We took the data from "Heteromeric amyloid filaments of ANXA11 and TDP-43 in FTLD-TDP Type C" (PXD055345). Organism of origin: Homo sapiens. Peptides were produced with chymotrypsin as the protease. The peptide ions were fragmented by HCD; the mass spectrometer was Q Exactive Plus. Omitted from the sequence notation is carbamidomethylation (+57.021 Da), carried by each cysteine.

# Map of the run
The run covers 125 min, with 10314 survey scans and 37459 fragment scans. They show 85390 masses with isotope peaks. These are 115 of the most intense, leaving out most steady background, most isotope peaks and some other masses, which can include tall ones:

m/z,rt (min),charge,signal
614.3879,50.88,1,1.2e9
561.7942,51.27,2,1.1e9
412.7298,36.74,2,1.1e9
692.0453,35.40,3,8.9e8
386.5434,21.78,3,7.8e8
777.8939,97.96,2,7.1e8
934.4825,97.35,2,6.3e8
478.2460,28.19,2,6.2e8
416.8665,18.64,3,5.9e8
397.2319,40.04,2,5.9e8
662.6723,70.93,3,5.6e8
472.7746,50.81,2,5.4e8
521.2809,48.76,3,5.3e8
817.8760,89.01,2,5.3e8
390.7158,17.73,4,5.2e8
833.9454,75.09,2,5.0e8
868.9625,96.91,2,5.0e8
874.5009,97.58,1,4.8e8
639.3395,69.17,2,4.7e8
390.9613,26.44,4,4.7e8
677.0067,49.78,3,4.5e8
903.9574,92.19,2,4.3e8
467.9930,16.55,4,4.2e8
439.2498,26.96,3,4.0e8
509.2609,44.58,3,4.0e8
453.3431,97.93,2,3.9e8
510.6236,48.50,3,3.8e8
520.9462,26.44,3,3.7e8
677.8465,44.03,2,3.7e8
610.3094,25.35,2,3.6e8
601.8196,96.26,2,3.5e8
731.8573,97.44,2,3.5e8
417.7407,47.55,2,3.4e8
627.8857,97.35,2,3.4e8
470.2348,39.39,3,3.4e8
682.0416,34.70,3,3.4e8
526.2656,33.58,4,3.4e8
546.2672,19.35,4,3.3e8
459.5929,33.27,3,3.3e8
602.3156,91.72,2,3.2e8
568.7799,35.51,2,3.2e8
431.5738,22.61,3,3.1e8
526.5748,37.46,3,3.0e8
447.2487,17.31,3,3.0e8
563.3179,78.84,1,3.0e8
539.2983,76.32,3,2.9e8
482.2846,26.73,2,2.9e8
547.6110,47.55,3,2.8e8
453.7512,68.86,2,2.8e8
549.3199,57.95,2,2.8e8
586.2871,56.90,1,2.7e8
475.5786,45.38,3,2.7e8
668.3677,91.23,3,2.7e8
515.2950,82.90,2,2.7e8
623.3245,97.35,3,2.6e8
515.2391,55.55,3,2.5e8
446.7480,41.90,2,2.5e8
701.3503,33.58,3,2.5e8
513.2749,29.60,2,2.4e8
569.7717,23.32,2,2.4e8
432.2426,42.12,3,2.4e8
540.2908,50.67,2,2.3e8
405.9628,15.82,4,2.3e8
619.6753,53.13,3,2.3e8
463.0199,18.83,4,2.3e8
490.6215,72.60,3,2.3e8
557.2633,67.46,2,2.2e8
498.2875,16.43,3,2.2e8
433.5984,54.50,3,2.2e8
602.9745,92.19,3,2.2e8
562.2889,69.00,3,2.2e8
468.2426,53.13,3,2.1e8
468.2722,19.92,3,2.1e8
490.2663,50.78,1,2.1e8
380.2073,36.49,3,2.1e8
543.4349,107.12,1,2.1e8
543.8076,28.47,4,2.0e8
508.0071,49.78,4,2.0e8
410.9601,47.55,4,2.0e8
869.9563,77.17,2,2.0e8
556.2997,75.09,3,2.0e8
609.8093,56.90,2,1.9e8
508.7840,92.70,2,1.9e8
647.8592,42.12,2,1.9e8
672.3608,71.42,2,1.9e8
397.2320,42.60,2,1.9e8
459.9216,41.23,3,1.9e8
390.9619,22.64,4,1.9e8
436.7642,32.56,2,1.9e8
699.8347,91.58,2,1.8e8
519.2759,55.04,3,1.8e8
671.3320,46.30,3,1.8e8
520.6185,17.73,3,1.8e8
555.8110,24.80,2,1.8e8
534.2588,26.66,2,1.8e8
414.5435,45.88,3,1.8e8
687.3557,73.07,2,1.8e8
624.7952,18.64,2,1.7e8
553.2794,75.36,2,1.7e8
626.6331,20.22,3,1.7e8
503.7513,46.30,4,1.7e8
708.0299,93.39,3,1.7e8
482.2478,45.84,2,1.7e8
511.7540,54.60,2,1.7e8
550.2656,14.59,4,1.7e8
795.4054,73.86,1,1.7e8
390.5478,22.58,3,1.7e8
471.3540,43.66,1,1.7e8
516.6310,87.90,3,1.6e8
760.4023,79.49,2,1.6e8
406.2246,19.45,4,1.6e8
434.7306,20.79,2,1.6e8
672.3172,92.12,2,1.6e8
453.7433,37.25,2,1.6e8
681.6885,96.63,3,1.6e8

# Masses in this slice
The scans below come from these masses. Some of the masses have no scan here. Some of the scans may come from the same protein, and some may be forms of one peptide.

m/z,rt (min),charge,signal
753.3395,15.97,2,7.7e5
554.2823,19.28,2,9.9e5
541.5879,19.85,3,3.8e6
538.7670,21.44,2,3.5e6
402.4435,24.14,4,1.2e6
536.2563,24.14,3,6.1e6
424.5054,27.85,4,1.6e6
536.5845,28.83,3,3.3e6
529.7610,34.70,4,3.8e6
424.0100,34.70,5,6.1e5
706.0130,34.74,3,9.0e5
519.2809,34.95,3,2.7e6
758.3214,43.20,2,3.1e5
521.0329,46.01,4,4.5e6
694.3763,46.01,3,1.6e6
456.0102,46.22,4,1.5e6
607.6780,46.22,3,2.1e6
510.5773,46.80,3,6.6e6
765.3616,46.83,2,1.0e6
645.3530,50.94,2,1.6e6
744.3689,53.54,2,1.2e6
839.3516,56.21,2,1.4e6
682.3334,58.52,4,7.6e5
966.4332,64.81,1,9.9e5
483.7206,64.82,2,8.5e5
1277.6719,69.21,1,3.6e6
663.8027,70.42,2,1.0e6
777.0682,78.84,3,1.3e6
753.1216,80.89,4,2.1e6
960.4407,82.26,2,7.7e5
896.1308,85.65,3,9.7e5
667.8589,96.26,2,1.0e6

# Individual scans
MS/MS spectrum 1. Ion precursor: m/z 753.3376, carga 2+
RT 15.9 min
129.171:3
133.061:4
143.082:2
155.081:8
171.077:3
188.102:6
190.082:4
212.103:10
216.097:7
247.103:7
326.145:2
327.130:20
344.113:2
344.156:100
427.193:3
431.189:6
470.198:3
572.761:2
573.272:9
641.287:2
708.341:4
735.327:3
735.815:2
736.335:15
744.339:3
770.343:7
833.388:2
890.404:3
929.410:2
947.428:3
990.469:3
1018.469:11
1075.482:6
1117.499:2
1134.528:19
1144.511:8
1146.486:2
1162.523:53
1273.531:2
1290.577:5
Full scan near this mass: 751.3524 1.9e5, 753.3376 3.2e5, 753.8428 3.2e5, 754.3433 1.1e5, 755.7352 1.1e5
Rank 1: NTGGSRYPGQGSPGGN
Reliability: secure
Explained peaks: 133.061 -> y1; 155.081 -> internal PG; 188.102 -> a2; 190.082 -> y2; 212.103 -> internal PGG; 216.097 -> b2; 247.103 -> y3; 326.145 -> y4-18; 327.130 -> y4-17; 344.156 -> y4; 427.193 -> internal PGQGS; 431.189 -> y5; 470.198 -> y6-18; 572.761 -> b12-18^2; 573.272 -> b6; 708.341 -> a7; 736.335 -> b7; 744.339 -> precursor-18^2; 770.343 -> y9; 833.388 -> b8; 890.404 -> b9; 990.469 -> a10; 1018.469 -> b10; 1075.482 -> b11; 1134.528 -> a12; 1144.511 -> b12-18; 1162.523 -> b12; 1290.577 -> y14

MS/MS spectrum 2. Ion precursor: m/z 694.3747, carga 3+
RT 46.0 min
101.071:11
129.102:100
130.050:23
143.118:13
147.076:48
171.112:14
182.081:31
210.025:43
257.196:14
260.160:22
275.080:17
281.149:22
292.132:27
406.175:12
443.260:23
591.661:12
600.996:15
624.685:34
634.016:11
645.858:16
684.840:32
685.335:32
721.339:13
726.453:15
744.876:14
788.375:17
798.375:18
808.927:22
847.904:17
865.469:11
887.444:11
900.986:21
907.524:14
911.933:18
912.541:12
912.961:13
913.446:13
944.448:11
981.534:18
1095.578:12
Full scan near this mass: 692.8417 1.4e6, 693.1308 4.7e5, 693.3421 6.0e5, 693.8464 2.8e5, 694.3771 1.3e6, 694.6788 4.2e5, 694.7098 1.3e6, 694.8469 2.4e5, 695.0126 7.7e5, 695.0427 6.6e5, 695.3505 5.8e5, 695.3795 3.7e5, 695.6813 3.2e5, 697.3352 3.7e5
Rank 1: KKETEGDVTSVKDAKIAVY
Reliability: secure
Explained peaks: 129.102 -> b2^2; 182.081 -> y1; 257.196 -> b2; 281.149 -> y2; 443.260 -> internal KDAK; 744.876 -> b14^2; 788.375 -> b7; 808.927 -> b15^2; 865.469 -> b16^2; 887.444 -> b8; 900.986 -> b17^2; 907.524 -> y8; 912.961 -> y17^2

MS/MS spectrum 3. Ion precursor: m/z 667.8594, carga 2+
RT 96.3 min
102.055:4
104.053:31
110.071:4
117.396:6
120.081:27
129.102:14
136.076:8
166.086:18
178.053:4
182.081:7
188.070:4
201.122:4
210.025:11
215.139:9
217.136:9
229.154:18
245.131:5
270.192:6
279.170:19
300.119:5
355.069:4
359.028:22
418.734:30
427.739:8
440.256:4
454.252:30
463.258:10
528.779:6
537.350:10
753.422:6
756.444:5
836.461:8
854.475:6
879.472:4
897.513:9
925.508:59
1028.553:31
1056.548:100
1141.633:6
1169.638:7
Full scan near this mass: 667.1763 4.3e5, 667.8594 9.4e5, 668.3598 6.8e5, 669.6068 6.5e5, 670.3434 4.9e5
Rank 1: RLPGISETAMIF
Reliability: secure
Explained peaks: 102.055 -> immonium E; 104.053 -> immonium M; 120.081 -> immonium F; 166.086 -> y1; 201.122 -> internal IS; 217.136 -> internal MI-28; 245.131 -> internal MI; 270.192 -> b2; 279.170 -> y2; 418.734 -> b8-18^2; 427.739 -> b8^2; 454.252 -> b9-18^2; 463.258 -> b9^2; 528.779 -> b10^2; 537.350 -> b5; 753.422 -> b7; 836.461 -> b8-18; 854.475 -> b8; 897.513 -> a9; 925.508 -> b9; 1028.553 -> a10; 1056.548 -> b10; 1141.633 -> a11; 1169.638 -> b11

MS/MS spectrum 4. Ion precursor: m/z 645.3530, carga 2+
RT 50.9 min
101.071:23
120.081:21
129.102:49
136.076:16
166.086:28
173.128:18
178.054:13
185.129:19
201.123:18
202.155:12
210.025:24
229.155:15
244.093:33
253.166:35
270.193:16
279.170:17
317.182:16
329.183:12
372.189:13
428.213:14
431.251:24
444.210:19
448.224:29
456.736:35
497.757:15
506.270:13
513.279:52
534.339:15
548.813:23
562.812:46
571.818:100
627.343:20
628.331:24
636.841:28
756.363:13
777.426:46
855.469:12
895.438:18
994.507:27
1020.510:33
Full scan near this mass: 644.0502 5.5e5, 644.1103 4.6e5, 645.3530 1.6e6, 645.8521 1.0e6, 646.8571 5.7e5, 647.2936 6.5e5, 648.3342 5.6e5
Rank 1: IRQDNERVLF
Reliability: secure
Explained peaks: 101.071 -> immonium Q; 120.081 -> immonium F; 166.086 -> y1; 244.093 -> internal QD; 253.166 -> b2-17; 270.193 -> b2; 279.170 -> y2; 448.224 -> b7-17^2; 456.736 -> b7^2; 497.757 -> b8-17^2; 506.270 -> b8^2; 513.279 -> b4; 534.339 -> y4; 562.812 -> b9^2; 636.841 -> precursor-17^2; 756.363 -> b6; 777.426 -> y6; 895.438 -> b7-17; 994.507 -> b8-17; 1020.510 -> y8

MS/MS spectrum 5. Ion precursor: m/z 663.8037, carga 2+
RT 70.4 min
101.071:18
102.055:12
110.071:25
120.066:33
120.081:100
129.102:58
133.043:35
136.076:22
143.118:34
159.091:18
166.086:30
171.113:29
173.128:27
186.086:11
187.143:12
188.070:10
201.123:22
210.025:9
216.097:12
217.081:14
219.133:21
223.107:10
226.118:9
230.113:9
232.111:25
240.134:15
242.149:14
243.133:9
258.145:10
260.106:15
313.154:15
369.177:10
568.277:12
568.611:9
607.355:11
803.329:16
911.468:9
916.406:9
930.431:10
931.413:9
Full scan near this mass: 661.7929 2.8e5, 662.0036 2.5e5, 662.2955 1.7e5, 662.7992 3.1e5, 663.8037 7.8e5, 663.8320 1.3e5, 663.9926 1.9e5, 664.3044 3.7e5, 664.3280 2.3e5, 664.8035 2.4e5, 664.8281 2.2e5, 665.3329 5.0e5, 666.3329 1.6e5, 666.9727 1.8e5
Rank 1: GLSEAGFNTACVT
Reliability: probable
Explained peaks: 102.055 -> y1-18; 120.066 -> y1; 120.081 -> immonium F; 133.043 -> immonium C(cam); 143.118 -> a2; 171.113 -> b2; 201.123 -> y2-18; 219.133 -> y2; 240.134 -> b3-18; 258.145 -> b3; 369.177 -> b4-18; 930.431 -> b10-18; 931.413 -> b10-17

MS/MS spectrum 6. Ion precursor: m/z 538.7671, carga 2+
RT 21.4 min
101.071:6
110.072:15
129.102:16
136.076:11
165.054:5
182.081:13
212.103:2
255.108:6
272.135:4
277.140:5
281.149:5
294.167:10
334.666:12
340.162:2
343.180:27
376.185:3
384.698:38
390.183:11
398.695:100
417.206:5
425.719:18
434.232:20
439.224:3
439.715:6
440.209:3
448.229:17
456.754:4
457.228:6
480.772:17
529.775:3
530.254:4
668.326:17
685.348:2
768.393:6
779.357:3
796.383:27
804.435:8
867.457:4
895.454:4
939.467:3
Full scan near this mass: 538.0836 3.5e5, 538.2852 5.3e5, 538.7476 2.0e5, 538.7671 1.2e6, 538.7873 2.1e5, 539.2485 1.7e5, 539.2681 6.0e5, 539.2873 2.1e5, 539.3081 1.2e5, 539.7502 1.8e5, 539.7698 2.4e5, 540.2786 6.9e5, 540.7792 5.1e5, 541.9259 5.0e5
Rank 1: HRYPNQVY
Reliability: secure
Explained peaks: 101.071 -> immonium Q; 110.072 -> immonium H; 136.076 -> immonium Y; 182.081 -> y1; 212.103 -> internal PN; 277.140 -> b2-17; 281.149 -> y2; 294.167 -> b2; 334.666 -> b5^2; 340.162 -> internal PNQ; 390.183 -> b6-17^2; 398.695 -> b6^2; 439.224 -> b3-18; 439.715 -> b7-17^2; 448.229 -> b7^2; 457.228 -> b3; 530.254 -> precursor-17^2; 668.326 -> b5; 768.393 -> a6; 779.357 -> b6-17; 796.383 -> b6; 867.457 -> a7; 895.454 -> b7; 939.467 -> y7

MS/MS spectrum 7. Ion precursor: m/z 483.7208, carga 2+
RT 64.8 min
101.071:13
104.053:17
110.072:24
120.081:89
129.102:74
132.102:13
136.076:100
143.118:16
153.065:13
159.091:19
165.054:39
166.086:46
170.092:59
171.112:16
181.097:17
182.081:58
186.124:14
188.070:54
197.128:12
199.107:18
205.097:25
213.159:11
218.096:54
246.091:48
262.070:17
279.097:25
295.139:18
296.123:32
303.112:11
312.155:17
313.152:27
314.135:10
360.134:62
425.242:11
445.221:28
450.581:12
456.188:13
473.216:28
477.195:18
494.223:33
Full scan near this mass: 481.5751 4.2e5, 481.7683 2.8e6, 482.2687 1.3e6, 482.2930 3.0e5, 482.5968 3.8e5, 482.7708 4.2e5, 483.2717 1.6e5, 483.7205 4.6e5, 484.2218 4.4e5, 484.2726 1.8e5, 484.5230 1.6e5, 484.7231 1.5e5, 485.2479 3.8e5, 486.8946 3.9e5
Rank 1: NMGGIPTNY
Reliability: secure
Explained peaks: 104.053 -> immonium M; 136.076 -> immonium Y; 143.118 -> internal GI-28; 171.112 -> internal GI; 181.097 -> internal PT-18; 182.081 -> y1; 199.107 -> internal PT; 218.096 -> a2; 246.091 -> b2; 279.097 -> y2-17; 295.139 -> internal PTN-18; 296.123 -> y2; 303.112 -> b3; 313.152 -> internal PTN; 360.134 -> b4; 445.221 -> a5; 456.188 -> b5-17; 473.216 -> b5; 477.195 -> y4-17; 494.223 -> y4

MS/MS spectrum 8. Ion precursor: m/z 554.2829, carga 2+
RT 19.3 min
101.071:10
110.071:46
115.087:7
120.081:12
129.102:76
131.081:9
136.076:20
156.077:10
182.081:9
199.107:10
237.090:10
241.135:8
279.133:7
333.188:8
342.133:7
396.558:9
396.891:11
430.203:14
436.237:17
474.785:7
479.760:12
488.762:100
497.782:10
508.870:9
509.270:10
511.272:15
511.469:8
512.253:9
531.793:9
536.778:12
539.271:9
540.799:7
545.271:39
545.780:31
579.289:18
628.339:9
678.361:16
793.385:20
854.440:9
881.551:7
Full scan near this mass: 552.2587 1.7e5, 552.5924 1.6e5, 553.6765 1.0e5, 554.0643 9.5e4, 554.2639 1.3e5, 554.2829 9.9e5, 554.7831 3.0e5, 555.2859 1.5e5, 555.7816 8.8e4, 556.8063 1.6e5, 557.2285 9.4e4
Rank 1: ASRDVVSRSM
Reliability: secure
Explained peaks: 131.081 -> a2; 237.090 -> y2; 430.203 -> b4; 436.237 -> b8^2; 479.760 -> b9^2; 545.271 -> precursor-18^2; 579.289 -> y5; 628.339 -> b6; 678.361 -> y6; 793.385 -> y7; 854.440 -> b8-17

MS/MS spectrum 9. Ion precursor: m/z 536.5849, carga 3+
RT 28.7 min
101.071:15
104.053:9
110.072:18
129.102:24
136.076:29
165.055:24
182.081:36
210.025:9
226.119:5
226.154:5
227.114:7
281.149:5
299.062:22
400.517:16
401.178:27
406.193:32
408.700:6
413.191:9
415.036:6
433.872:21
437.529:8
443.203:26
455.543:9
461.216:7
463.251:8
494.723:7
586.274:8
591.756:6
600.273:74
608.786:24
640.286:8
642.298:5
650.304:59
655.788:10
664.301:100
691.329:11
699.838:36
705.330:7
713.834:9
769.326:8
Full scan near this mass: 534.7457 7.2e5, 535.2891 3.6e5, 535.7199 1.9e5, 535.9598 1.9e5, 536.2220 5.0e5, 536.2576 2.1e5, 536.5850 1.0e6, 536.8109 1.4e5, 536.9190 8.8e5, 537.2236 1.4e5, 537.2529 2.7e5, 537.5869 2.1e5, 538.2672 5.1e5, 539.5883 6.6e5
Against scan 6, this peptide measures about 531.21 Da heavier. The peaks in common include scan 6's y1 and y2. Moved by the same mass, divided by the ion's charge: scan 6's b5^2 to 600.273 (b9^2 here), b6^2 to 664.301 (b10^2 here), b7^2 to 713.834 (b11^2 here).
Rank 1: REN[Deamidated]MHRYPNQVY
Reliability: probable
Explained peaks: 101.071 -> immonium Q; 104.053 -> immonium M; 110.072 -> immonium H; 136.076 -> immonium Y; 182.081 -> y1; 281.149 -> y2; 401.178 -> b3; 413.191 -> b6^2; 494.723 -> b7^2; 591.756 -> b9-17^2; 600.273 -> b9^2; 655.788 -> b10-17^2; 664.301 -> b10^2; 713.834 -> b11^2

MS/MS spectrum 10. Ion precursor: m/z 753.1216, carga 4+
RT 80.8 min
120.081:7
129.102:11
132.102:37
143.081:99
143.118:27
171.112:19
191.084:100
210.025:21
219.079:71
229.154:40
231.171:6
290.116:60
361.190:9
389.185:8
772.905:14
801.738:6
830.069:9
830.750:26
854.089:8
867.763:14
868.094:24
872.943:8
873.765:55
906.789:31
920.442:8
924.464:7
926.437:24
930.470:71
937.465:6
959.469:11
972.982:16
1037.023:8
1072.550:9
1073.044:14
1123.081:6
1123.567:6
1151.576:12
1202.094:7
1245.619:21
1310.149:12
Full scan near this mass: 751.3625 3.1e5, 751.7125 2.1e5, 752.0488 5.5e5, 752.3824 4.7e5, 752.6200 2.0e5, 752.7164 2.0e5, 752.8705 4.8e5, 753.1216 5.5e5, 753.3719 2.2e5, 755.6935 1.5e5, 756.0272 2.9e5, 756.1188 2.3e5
Rank 1: SMAVESTGTAKAEAESRAEAARIEGEGSVL via the M+2 peak
Reliability: secure
Explained peaks: 132.102 -> y1; 143.081 -> internal AA; 143.118 -> internal AV-28; 171.112 -> internal AV; 191.084 -> a2; 219.079 -> b2; 231.171 -> y2; 290.116 -> b3; 361.190 -> a4; 389.185 -> b4; 772.905 -> y15^2; 801.738 -> y24^3; 830.750 -> y25^3; 872.943 -> y17^2; 873.765 -> y26^3; 906.789 -> y27^3; 926.437 -> b28^3; 930.470 -> y28^3; 937.465 -> y18^2; 972.982 -> y19^2; 1037.023 -> y20^2; 1072.550 -> y21^2; 1073.044 -> y21^2 iso1; 1123.081 -> y22^2; 1151.576 -> y23^2; 1245.619 -> y25^2; 1310.149 -> y26^2

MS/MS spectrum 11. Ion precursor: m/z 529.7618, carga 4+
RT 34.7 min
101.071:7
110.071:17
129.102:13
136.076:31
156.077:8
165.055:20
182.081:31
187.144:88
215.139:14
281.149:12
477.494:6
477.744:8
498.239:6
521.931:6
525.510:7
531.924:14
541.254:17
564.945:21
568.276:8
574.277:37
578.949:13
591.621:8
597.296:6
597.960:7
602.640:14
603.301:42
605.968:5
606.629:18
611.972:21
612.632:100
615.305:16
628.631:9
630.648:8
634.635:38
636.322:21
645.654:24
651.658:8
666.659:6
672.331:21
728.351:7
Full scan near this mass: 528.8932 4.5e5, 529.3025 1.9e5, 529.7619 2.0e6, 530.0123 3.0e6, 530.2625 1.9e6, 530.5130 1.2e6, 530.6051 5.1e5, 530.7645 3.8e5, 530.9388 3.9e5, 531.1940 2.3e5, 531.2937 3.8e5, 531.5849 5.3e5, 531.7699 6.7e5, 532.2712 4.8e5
Rank 1: TLEIREGRGCGPEKDHVY
Reliability: probable
Explained peaks: 110.071 -> immonium H; 136.076 -> immonium Y; 182.081 -> y1; 187.144 -> a2; 215.139 -> b2; 281.149 -> y2; 591.621 -> y15^3; 612.632 -> b16^3; 615.305 -> b11^2; 634.635 -> y16^3; 645.654 -> b17^3; 672.331 -> y17^3; 728.351 -> b13^2

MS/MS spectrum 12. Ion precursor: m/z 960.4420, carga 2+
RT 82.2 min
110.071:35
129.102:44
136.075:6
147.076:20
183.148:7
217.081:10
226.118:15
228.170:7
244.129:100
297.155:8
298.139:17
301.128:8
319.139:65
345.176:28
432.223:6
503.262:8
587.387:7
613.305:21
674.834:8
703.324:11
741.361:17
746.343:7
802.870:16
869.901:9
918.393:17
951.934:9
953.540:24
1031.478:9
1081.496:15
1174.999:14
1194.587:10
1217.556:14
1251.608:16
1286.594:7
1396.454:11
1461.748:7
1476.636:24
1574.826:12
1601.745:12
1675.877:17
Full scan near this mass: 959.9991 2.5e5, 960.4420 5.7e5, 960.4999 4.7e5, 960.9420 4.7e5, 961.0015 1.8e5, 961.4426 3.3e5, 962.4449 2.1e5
Rank 1: DTVKGSDWLGDQDAIHY
Reliability: secure
Explained peaks: 110.071 -> immonium H; 136.075 -> immonium Y; 217.081 -> b2; 298.139 -> b3-18; 301.128 -> y2-18; 319.139 -> y2; 432.223 -> y3; 503.262 -> y4; 703.324 -> b7; 746.343 -> y6; 802.870 -> y14^2; 869.901 -> b16^2; 918.393 -> y8; 951.934 -> precursor-17^2; 1031.478 -> y9; 1217.556 -> y10; 1476.636 -> y13; 1601.745 -> b15

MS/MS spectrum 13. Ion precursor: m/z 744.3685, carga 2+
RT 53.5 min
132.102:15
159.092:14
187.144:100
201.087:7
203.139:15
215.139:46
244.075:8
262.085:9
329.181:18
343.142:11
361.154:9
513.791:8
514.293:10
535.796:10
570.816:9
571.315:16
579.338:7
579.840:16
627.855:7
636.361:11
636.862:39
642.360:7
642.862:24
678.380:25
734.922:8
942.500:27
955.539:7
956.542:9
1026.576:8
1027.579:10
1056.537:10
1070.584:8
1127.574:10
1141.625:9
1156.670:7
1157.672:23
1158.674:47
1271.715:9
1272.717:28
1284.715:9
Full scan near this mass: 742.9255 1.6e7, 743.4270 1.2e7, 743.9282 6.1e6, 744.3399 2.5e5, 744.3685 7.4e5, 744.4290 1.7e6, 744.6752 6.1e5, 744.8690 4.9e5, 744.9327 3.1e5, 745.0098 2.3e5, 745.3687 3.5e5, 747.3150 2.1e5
Rank 1: CTVANPVSRDAQGL
Reliability: probable
Explained peaks: 132.102 -> y1; 244.075 -> b2-18; 262.085 -> b2; 343.142 -> b3-18; 361.154 -> b3; 942.500 -> y9; 1056.537 -> y10; 1127.574 -> y11

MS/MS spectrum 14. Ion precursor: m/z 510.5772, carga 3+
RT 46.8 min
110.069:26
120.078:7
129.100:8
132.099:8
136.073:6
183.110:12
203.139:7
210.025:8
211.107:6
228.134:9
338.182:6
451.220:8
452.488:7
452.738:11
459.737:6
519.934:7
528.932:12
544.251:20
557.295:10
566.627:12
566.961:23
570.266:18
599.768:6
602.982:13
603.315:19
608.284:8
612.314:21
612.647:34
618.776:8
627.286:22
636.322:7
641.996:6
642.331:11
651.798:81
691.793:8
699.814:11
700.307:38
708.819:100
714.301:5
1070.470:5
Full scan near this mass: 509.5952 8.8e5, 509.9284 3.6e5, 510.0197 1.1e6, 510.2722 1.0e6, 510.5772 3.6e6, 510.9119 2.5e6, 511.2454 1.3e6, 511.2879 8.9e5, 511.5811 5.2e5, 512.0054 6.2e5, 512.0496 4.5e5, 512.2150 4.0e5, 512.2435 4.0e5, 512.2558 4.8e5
Rank 1: INSQGERFMERY
Reliability: secure
Explained peaks: 120.078 -> immonium F; 136.073 -> immonium Y; 211.107 -> b2-17; 228.134 -> b2; 338.182 -> y2; 451.220 -> y6^2; 544.251 -> y8^2; 599.768 -> y9-17^2; 608.284 -> y9^2; 651.798 -> y10^2; 699.814 -> y11-18^2; 700.307 -> y11-17^2; 708.819 -> y11^2; 1070.470 -> y8-17

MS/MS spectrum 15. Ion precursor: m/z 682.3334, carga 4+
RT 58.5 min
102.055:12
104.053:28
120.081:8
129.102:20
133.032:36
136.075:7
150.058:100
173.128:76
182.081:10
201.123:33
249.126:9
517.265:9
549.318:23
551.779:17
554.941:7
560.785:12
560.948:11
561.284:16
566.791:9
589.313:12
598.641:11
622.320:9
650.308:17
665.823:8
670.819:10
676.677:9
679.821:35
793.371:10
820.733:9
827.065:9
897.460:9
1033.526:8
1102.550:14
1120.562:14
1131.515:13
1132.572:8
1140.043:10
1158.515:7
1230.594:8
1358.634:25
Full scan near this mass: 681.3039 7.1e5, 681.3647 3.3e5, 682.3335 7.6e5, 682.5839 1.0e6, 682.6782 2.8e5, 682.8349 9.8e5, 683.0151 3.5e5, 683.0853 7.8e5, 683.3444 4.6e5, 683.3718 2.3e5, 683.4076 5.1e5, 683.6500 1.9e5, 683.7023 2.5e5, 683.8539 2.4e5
Rank 1: SIEESCRPGDKVPPIKPNAGEESVM
Reliability: probable
Explained peaks: 102.055 -> immonium E; 104.053 -> immonium M; 150.058 -> y1; 173.128 -> a2; 201.123 -> b2; 249.126 -> y2; 598.641 -> b16^3; 622.320 -> y18^3; 670.819 -> b12-18^2; 679.821 -> b12^2; 897.460 -> b16^2; 1230.594 -> b23-18^2; 1358.634 -> b12

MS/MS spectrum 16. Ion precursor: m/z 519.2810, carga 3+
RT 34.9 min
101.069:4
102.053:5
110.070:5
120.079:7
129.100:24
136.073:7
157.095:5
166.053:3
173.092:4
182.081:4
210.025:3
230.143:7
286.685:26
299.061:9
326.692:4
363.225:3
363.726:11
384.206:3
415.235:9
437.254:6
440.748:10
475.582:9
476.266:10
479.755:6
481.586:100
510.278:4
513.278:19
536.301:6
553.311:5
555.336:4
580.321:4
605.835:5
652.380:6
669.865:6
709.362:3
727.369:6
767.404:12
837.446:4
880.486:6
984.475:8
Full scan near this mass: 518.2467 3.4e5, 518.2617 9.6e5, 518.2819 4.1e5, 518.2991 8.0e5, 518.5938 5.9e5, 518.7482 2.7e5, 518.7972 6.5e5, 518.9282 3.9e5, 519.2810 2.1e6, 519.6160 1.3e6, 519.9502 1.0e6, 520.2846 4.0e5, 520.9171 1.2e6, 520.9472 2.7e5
Rank 1: EAQRLEQEARGRL
Reliability: probable
Explained peaks: 101.069 -> immonium Q; 102.053 -> a1; 173.092 -> a2; 286.685 -> y5^2; 415.235 -> y7^2; 476.266 -> y12^3; 479.755 -> y8^2; 513.278 -> precursor-18^3; 536.301 -> y9^2; 555.336 -> y5-17; 580.321 -> b5-18; 605.835 -> y10-17^2; 669.865 -> y11-17^2; 709.362 -> b6-18; 727.369 -> b6; 984.475 -> b8

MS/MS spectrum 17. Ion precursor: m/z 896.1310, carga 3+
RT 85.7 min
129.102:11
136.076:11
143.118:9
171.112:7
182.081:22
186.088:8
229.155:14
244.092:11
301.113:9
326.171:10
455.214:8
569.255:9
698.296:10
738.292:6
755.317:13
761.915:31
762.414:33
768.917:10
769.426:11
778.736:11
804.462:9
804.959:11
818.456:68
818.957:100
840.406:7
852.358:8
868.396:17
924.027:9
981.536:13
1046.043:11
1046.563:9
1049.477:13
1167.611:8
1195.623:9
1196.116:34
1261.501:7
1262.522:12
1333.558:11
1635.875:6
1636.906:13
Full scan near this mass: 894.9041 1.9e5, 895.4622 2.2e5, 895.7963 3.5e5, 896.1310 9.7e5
Rank 1: VPSAKVEVVEERQAIPLDENEGIY via the M+2 peak
Reliability: outside chance
Lower-ranked matches: VPSAKVEVVEERQ[Deamidated]AIPLDENEGIY via the M+1 peak, outside chance
Deamidation and a 13C precursor both add about 1 Da.
Explained peaks for the leading candidate: 136.076 -> immonium Y; 182.081 -> y1; 301.113 -> internal NEG; 326.171 -> internal PLD; 455.214 -> internal PLDE; 569.255 -> internal PLDEN; 698.296 -> internal PLDENE; 761.915 -> b14^2; 762.414 -> b14^2 iso1; 818.456 -> b15^2; 818.957 -> b15^2 iso1; 1049.477 -> y9; 1195.623 -> b22^2; 1196.116 -> b22^2 iso1

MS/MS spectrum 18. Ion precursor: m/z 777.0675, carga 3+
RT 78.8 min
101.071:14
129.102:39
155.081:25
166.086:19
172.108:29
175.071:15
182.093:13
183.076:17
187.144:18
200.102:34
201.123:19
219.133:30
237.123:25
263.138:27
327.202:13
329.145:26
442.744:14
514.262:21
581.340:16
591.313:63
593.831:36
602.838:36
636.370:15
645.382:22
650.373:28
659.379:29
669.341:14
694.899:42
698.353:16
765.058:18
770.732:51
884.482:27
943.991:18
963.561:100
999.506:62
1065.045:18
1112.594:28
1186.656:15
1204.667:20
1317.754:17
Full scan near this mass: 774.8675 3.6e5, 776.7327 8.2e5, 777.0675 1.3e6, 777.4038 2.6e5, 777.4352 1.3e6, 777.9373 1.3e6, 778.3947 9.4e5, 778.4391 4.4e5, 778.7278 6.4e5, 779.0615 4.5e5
Rank 1: no confident match
Seems to contain ions of: TLKTHPSVVPGSIAF, charge 2, m/z 777.44; its peaks: 166.086 -> y1; 237.123 -> y2; 581.340 -> b5; 591.313 -> y6; 963.561 -> b9; 1204.667 -> b12; 1317.754 -> b13

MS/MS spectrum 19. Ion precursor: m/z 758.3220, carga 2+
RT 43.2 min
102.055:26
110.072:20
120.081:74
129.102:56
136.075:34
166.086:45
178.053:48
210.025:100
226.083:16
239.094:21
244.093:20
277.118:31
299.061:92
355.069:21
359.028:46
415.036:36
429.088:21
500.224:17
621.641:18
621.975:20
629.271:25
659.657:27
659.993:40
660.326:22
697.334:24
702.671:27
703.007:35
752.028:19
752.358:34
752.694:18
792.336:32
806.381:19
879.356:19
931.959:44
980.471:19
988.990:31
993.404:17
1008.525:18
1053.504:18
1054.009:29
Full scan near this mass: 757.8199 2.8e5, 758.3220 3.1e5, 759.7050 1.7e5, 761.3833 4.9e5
Rank 1: RPMDEYSNQNNF via the M+1 peak
Reliability: secure
Explained peaks: 102.055 -> immonium E; 120.081 -> immonium F; 136.075 -> immonium Y; 166.086 -> y1; 500.224 -> b4; 629.271 -> b5; 792.336 -> b6; 879.356 -> b7; 993.404 -> b8

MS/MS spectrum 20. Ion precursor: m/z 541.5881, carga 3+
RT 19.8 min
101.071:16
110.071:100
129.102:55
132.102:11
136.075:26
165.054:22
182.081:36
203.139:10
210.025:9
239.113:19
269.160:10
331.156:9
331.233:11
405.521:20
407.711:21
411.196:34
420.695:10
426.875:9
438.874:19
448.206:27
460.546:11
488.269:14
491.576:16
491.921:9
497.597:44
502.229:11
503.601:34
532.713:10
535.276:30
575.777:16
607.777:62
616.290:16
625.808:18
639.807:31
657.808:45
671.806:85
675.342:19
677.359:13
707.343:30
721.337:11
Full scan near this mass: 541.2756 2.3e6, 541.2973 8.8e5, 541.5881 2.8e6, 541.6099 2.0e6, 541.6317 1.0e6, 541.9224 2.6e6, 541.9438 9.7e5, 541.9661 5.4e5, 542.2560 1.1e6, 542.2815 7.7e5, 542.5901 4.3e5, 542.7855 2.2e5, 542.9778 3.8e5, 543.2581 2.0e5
Against scan 9, this peptide measures about 15.01 Da heavier. Recurring here: scan 9's y1. Moved by the same mass, divided by the ion's charge: that scan's b6^2 to 420.695, b7^2 to 502.229, b9^2 to 607.777, b10^2 to 671.806, b11^2 to 721.337.
Rank 1: RENM[Oxidation]HRYPNQVY
Reliability: probable
Explained peaks: 101.071 -> immonium Q; 110.071 -> immonium H; 136.075 -> immonium Y; 182.081 -> y1; 420.695 -> b6^2; 502.229 -> b7^2; 607.777 -> b9^2; 671.806 -> b10^2; 721.337 -> b11^2

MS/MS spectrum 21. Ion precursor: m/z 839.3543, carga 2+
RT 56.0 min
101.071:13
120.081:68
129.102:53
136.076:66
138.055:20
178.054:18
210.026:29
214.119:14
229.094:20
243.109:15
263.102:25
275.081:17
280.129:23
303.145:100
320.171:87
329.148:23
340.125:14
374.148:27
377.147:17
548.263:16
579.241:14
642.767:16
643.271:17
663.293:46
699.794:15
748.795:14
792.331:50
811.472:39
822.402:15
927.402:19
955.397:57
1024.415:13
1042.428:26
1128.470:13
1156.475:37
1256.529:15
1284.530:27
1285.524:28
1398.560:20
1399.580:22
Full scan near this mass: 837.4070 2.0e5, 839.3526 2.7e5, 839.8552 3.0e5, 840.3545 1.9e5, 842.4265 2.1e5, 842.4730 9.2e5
Rank 1: YRPMDEYSNQNNF
Reliability: secure
Explained peaks: 101.071 -> immonium Q; 120.081 -> immonium F; 136.076 -> immonium Y; 229.094 -> internal NN; 243.109 -> internal NQ; 263.102 -> y2-17; 280.129 -> y2; 303.145 -> b2-17; 320.171 -> b2; 377.147 -> y3-17; 548.263 -> b4; 642.767 -> b10^2; 643.271 -> b10^2 iso1; 663.293 -> b5; 699.794 -> b11^2; 792.331 -> b6; 927.402 -> a7; 955.397 -> b7; 1024.415 -> b8-18; 1042.428 -> b8; 1128.470 -> a9; 1156.475 -> b9; 1256.529 -> a10; 1284.530 -> b10; 1285.524 -> b10 iso1; 1398.560 -> b11

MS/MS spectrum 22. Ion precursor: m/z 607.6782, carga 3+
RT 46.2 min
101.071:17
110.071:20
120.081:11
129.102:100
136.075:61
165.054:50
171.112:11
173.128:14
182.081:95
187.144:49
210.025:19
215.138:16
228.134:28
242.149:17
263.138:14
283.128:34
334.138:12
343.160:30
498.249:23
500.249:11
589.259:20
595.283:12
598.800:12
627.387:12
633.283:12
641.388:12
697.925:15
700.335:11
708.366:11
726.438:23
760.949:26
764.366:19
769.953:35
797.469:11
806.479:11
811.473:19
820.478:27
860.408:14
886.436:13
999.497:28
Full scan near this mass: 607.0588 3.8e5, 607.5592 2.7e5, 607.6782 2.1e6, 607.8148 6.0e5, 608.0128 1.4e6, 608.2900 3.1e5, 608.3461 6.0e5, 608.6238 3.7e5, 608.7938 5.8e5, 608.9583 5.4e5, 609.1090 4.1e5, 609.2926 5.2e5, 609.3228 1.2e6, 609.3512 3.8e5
Rank 1: VQDVKTGKVRAVIGSTY
Reliability: probable
Explained peaks: 101.071 -> immonium Q; 136.075 -> immonium Y; 171.112 -> internal AV; 182.081 -> y1; 228.134 -> b2; 283.128 -> y2; 343.160 -> b3; 641.388 -> b12^2; 697.925 -> b13^2; 726.438 -> b14^2; 760.949 -> b15-18^2; 769.953 -> b15^2; 811.473 -> b16-18^2; 820.478 -> b16^2

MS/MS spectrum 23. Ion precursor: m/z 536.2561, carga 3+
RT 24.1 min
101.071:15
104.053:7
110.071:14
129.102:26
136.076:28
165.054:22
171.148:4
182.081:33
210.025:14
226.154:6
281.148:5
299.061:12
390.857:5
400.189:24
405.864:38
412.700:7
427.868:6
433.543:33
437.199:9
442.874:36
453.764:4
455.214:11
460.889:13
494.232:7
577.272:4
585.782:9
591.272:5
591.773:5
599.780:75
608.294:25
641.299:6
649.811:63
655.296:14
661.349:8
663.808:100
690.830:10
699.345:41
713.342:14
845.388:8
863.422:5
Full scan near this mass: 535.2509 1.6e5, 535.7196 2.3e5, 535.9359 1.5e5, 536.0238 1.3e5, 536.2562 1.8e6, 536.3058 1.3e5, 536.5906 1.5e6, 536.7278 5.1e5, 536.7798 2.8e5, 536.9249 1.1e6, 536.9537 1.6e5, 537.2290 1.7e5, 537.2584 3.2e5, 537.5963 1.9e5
Against scan 9, the neutral mass is about 0.99 Da lighter. Shared peaks include scan 9's y1 and y2. Shifted by that mass, divided by the ion's charge: scan 9's b3 to 400.189, b6^2 to 412.700, b7^2 to 494.232, b9^2 to 599.780, b10^2 to 663.808.
Rank 1: RENMHRYPNQVY
Reliability: secure
Explained peaks: 101.071 -> immonium Q; 104.053 -> immonium M; 110.071 -> immonium H; 136.076 -> immonium Y; 182.081 -> y1; 281.148 -> y2; 400.189 -> b3; 412.700 -> b6^2; 494.232 -> b7^2; 599.780 -> b9^2; 655.296 -> b10-17^2; 663.808 -> b10^2; 713.342 -> b11^2

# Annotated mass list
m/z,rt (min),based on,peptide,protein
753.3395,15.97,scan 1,NTGGSRYPGQGSPGGN,PRNP
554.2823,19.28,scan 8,ASRDVVSRSM,SDHA
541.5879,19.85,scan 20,RENM[Oxidation]HRYPNQVY,PRNP
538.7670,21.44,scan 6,HRYPNQVY,PRNP
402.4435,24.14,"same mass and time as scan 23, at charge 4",RENMHRYPNQVY,PRNP
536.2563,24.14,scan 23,RENMHRYPNQVY,PRNP
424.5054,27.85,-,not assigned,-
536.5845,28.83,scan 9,REN[Deamidated]MHRYPNQVY,PRNP
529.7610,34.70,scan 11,TLEIREGRGCGPEKDHVY,SDHA
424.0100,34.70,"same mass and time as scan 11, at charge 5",TLEIREGRGCGPEKDHVY,SDHA
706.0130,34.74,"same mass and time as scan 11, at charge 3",TLEIREGRGCGPEKDHVY,SDHA
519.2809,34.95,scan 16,EAQRLEQEARGRL,MVP
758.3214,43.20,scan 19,RPMDEYSNQNNF via the M+1 peak,PRNP
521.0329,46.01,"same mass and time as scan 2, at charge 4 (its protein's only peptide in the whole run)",KKETEGDVTSVKDAKIAVY,CCT8 (rests on one peptide)
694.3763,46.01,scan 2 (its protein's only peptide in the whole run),KKETEGDVTSVKDAKIAVY,CCT8 (rests on one peptide)
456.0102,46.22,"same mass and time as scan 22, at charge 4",VQDVKTGKVRAVIGSTY,MVP
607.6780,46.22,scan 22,VQDVKTGKVRAVIGSTY,MVP
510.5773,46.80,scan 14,INSQGERFMERY,SDHA
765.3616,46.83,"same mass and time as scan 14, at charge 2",INSQGERFMERY,SDHA
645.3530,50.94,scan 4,IRQDNERVLF,MVP
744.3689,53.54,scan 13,CTVANPVSRDAQGL,MVP
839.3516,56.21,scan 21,YRPMDEYSNQNNF,PRNP
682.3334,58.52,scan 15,SIEESCRPGDKVPPIKPNAGEESVM,SDHA
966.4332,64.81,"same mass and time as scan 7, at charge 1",NMGGIPTNY,SDHA
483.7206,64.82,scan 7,NMGGIPTNY,SDHA
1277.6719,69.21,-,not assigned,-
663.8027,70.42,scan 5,GLSEAGFNTACVT,SDHA
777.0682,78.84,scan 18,not assigned,-
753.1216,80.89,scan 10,SMAVESTGTAKAEAESRAEAARIEGEGSVL via the M+2 peak,MVP
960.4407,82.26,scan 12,DTVKGSDWLGDQDAIHY,SDHA
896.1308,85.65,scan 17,VPSAKVEVVEERQAIPLDENEGIY via the M+2 peak (only a guess),"MVP, if the peptide is right"
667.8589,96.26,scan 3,RLPGISETAMIF,SDHA

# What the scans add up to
- Scans 1, 6, 9, 19, 20, 21 and 23: 5 peptides of Major prion protein (PRNP, P04156). These scans cover residues 32-47 and 151-175 of its 253 residues.
- Scans 3, 5, 7, 8, 11, 12, 14 and 15: 8 peptides of Succinate dehydrogenase [ubiquinone] flavoprotein subunit, mitochondrial (SDHA, P31040). These scans cover residues 79-91, 125-141, 319-330, 338-365, 379-390, 409-417 and 470-494 of its 664 residues.
- Scans 4, 10, 13, 16 and 22: 5 peptides of Major vault protein (MVP, Q14764). These scans cover residues 36-45, 59-72, 390-406, 676-688 and 713-742 of its 893 residues. Scan 17 may belong here too.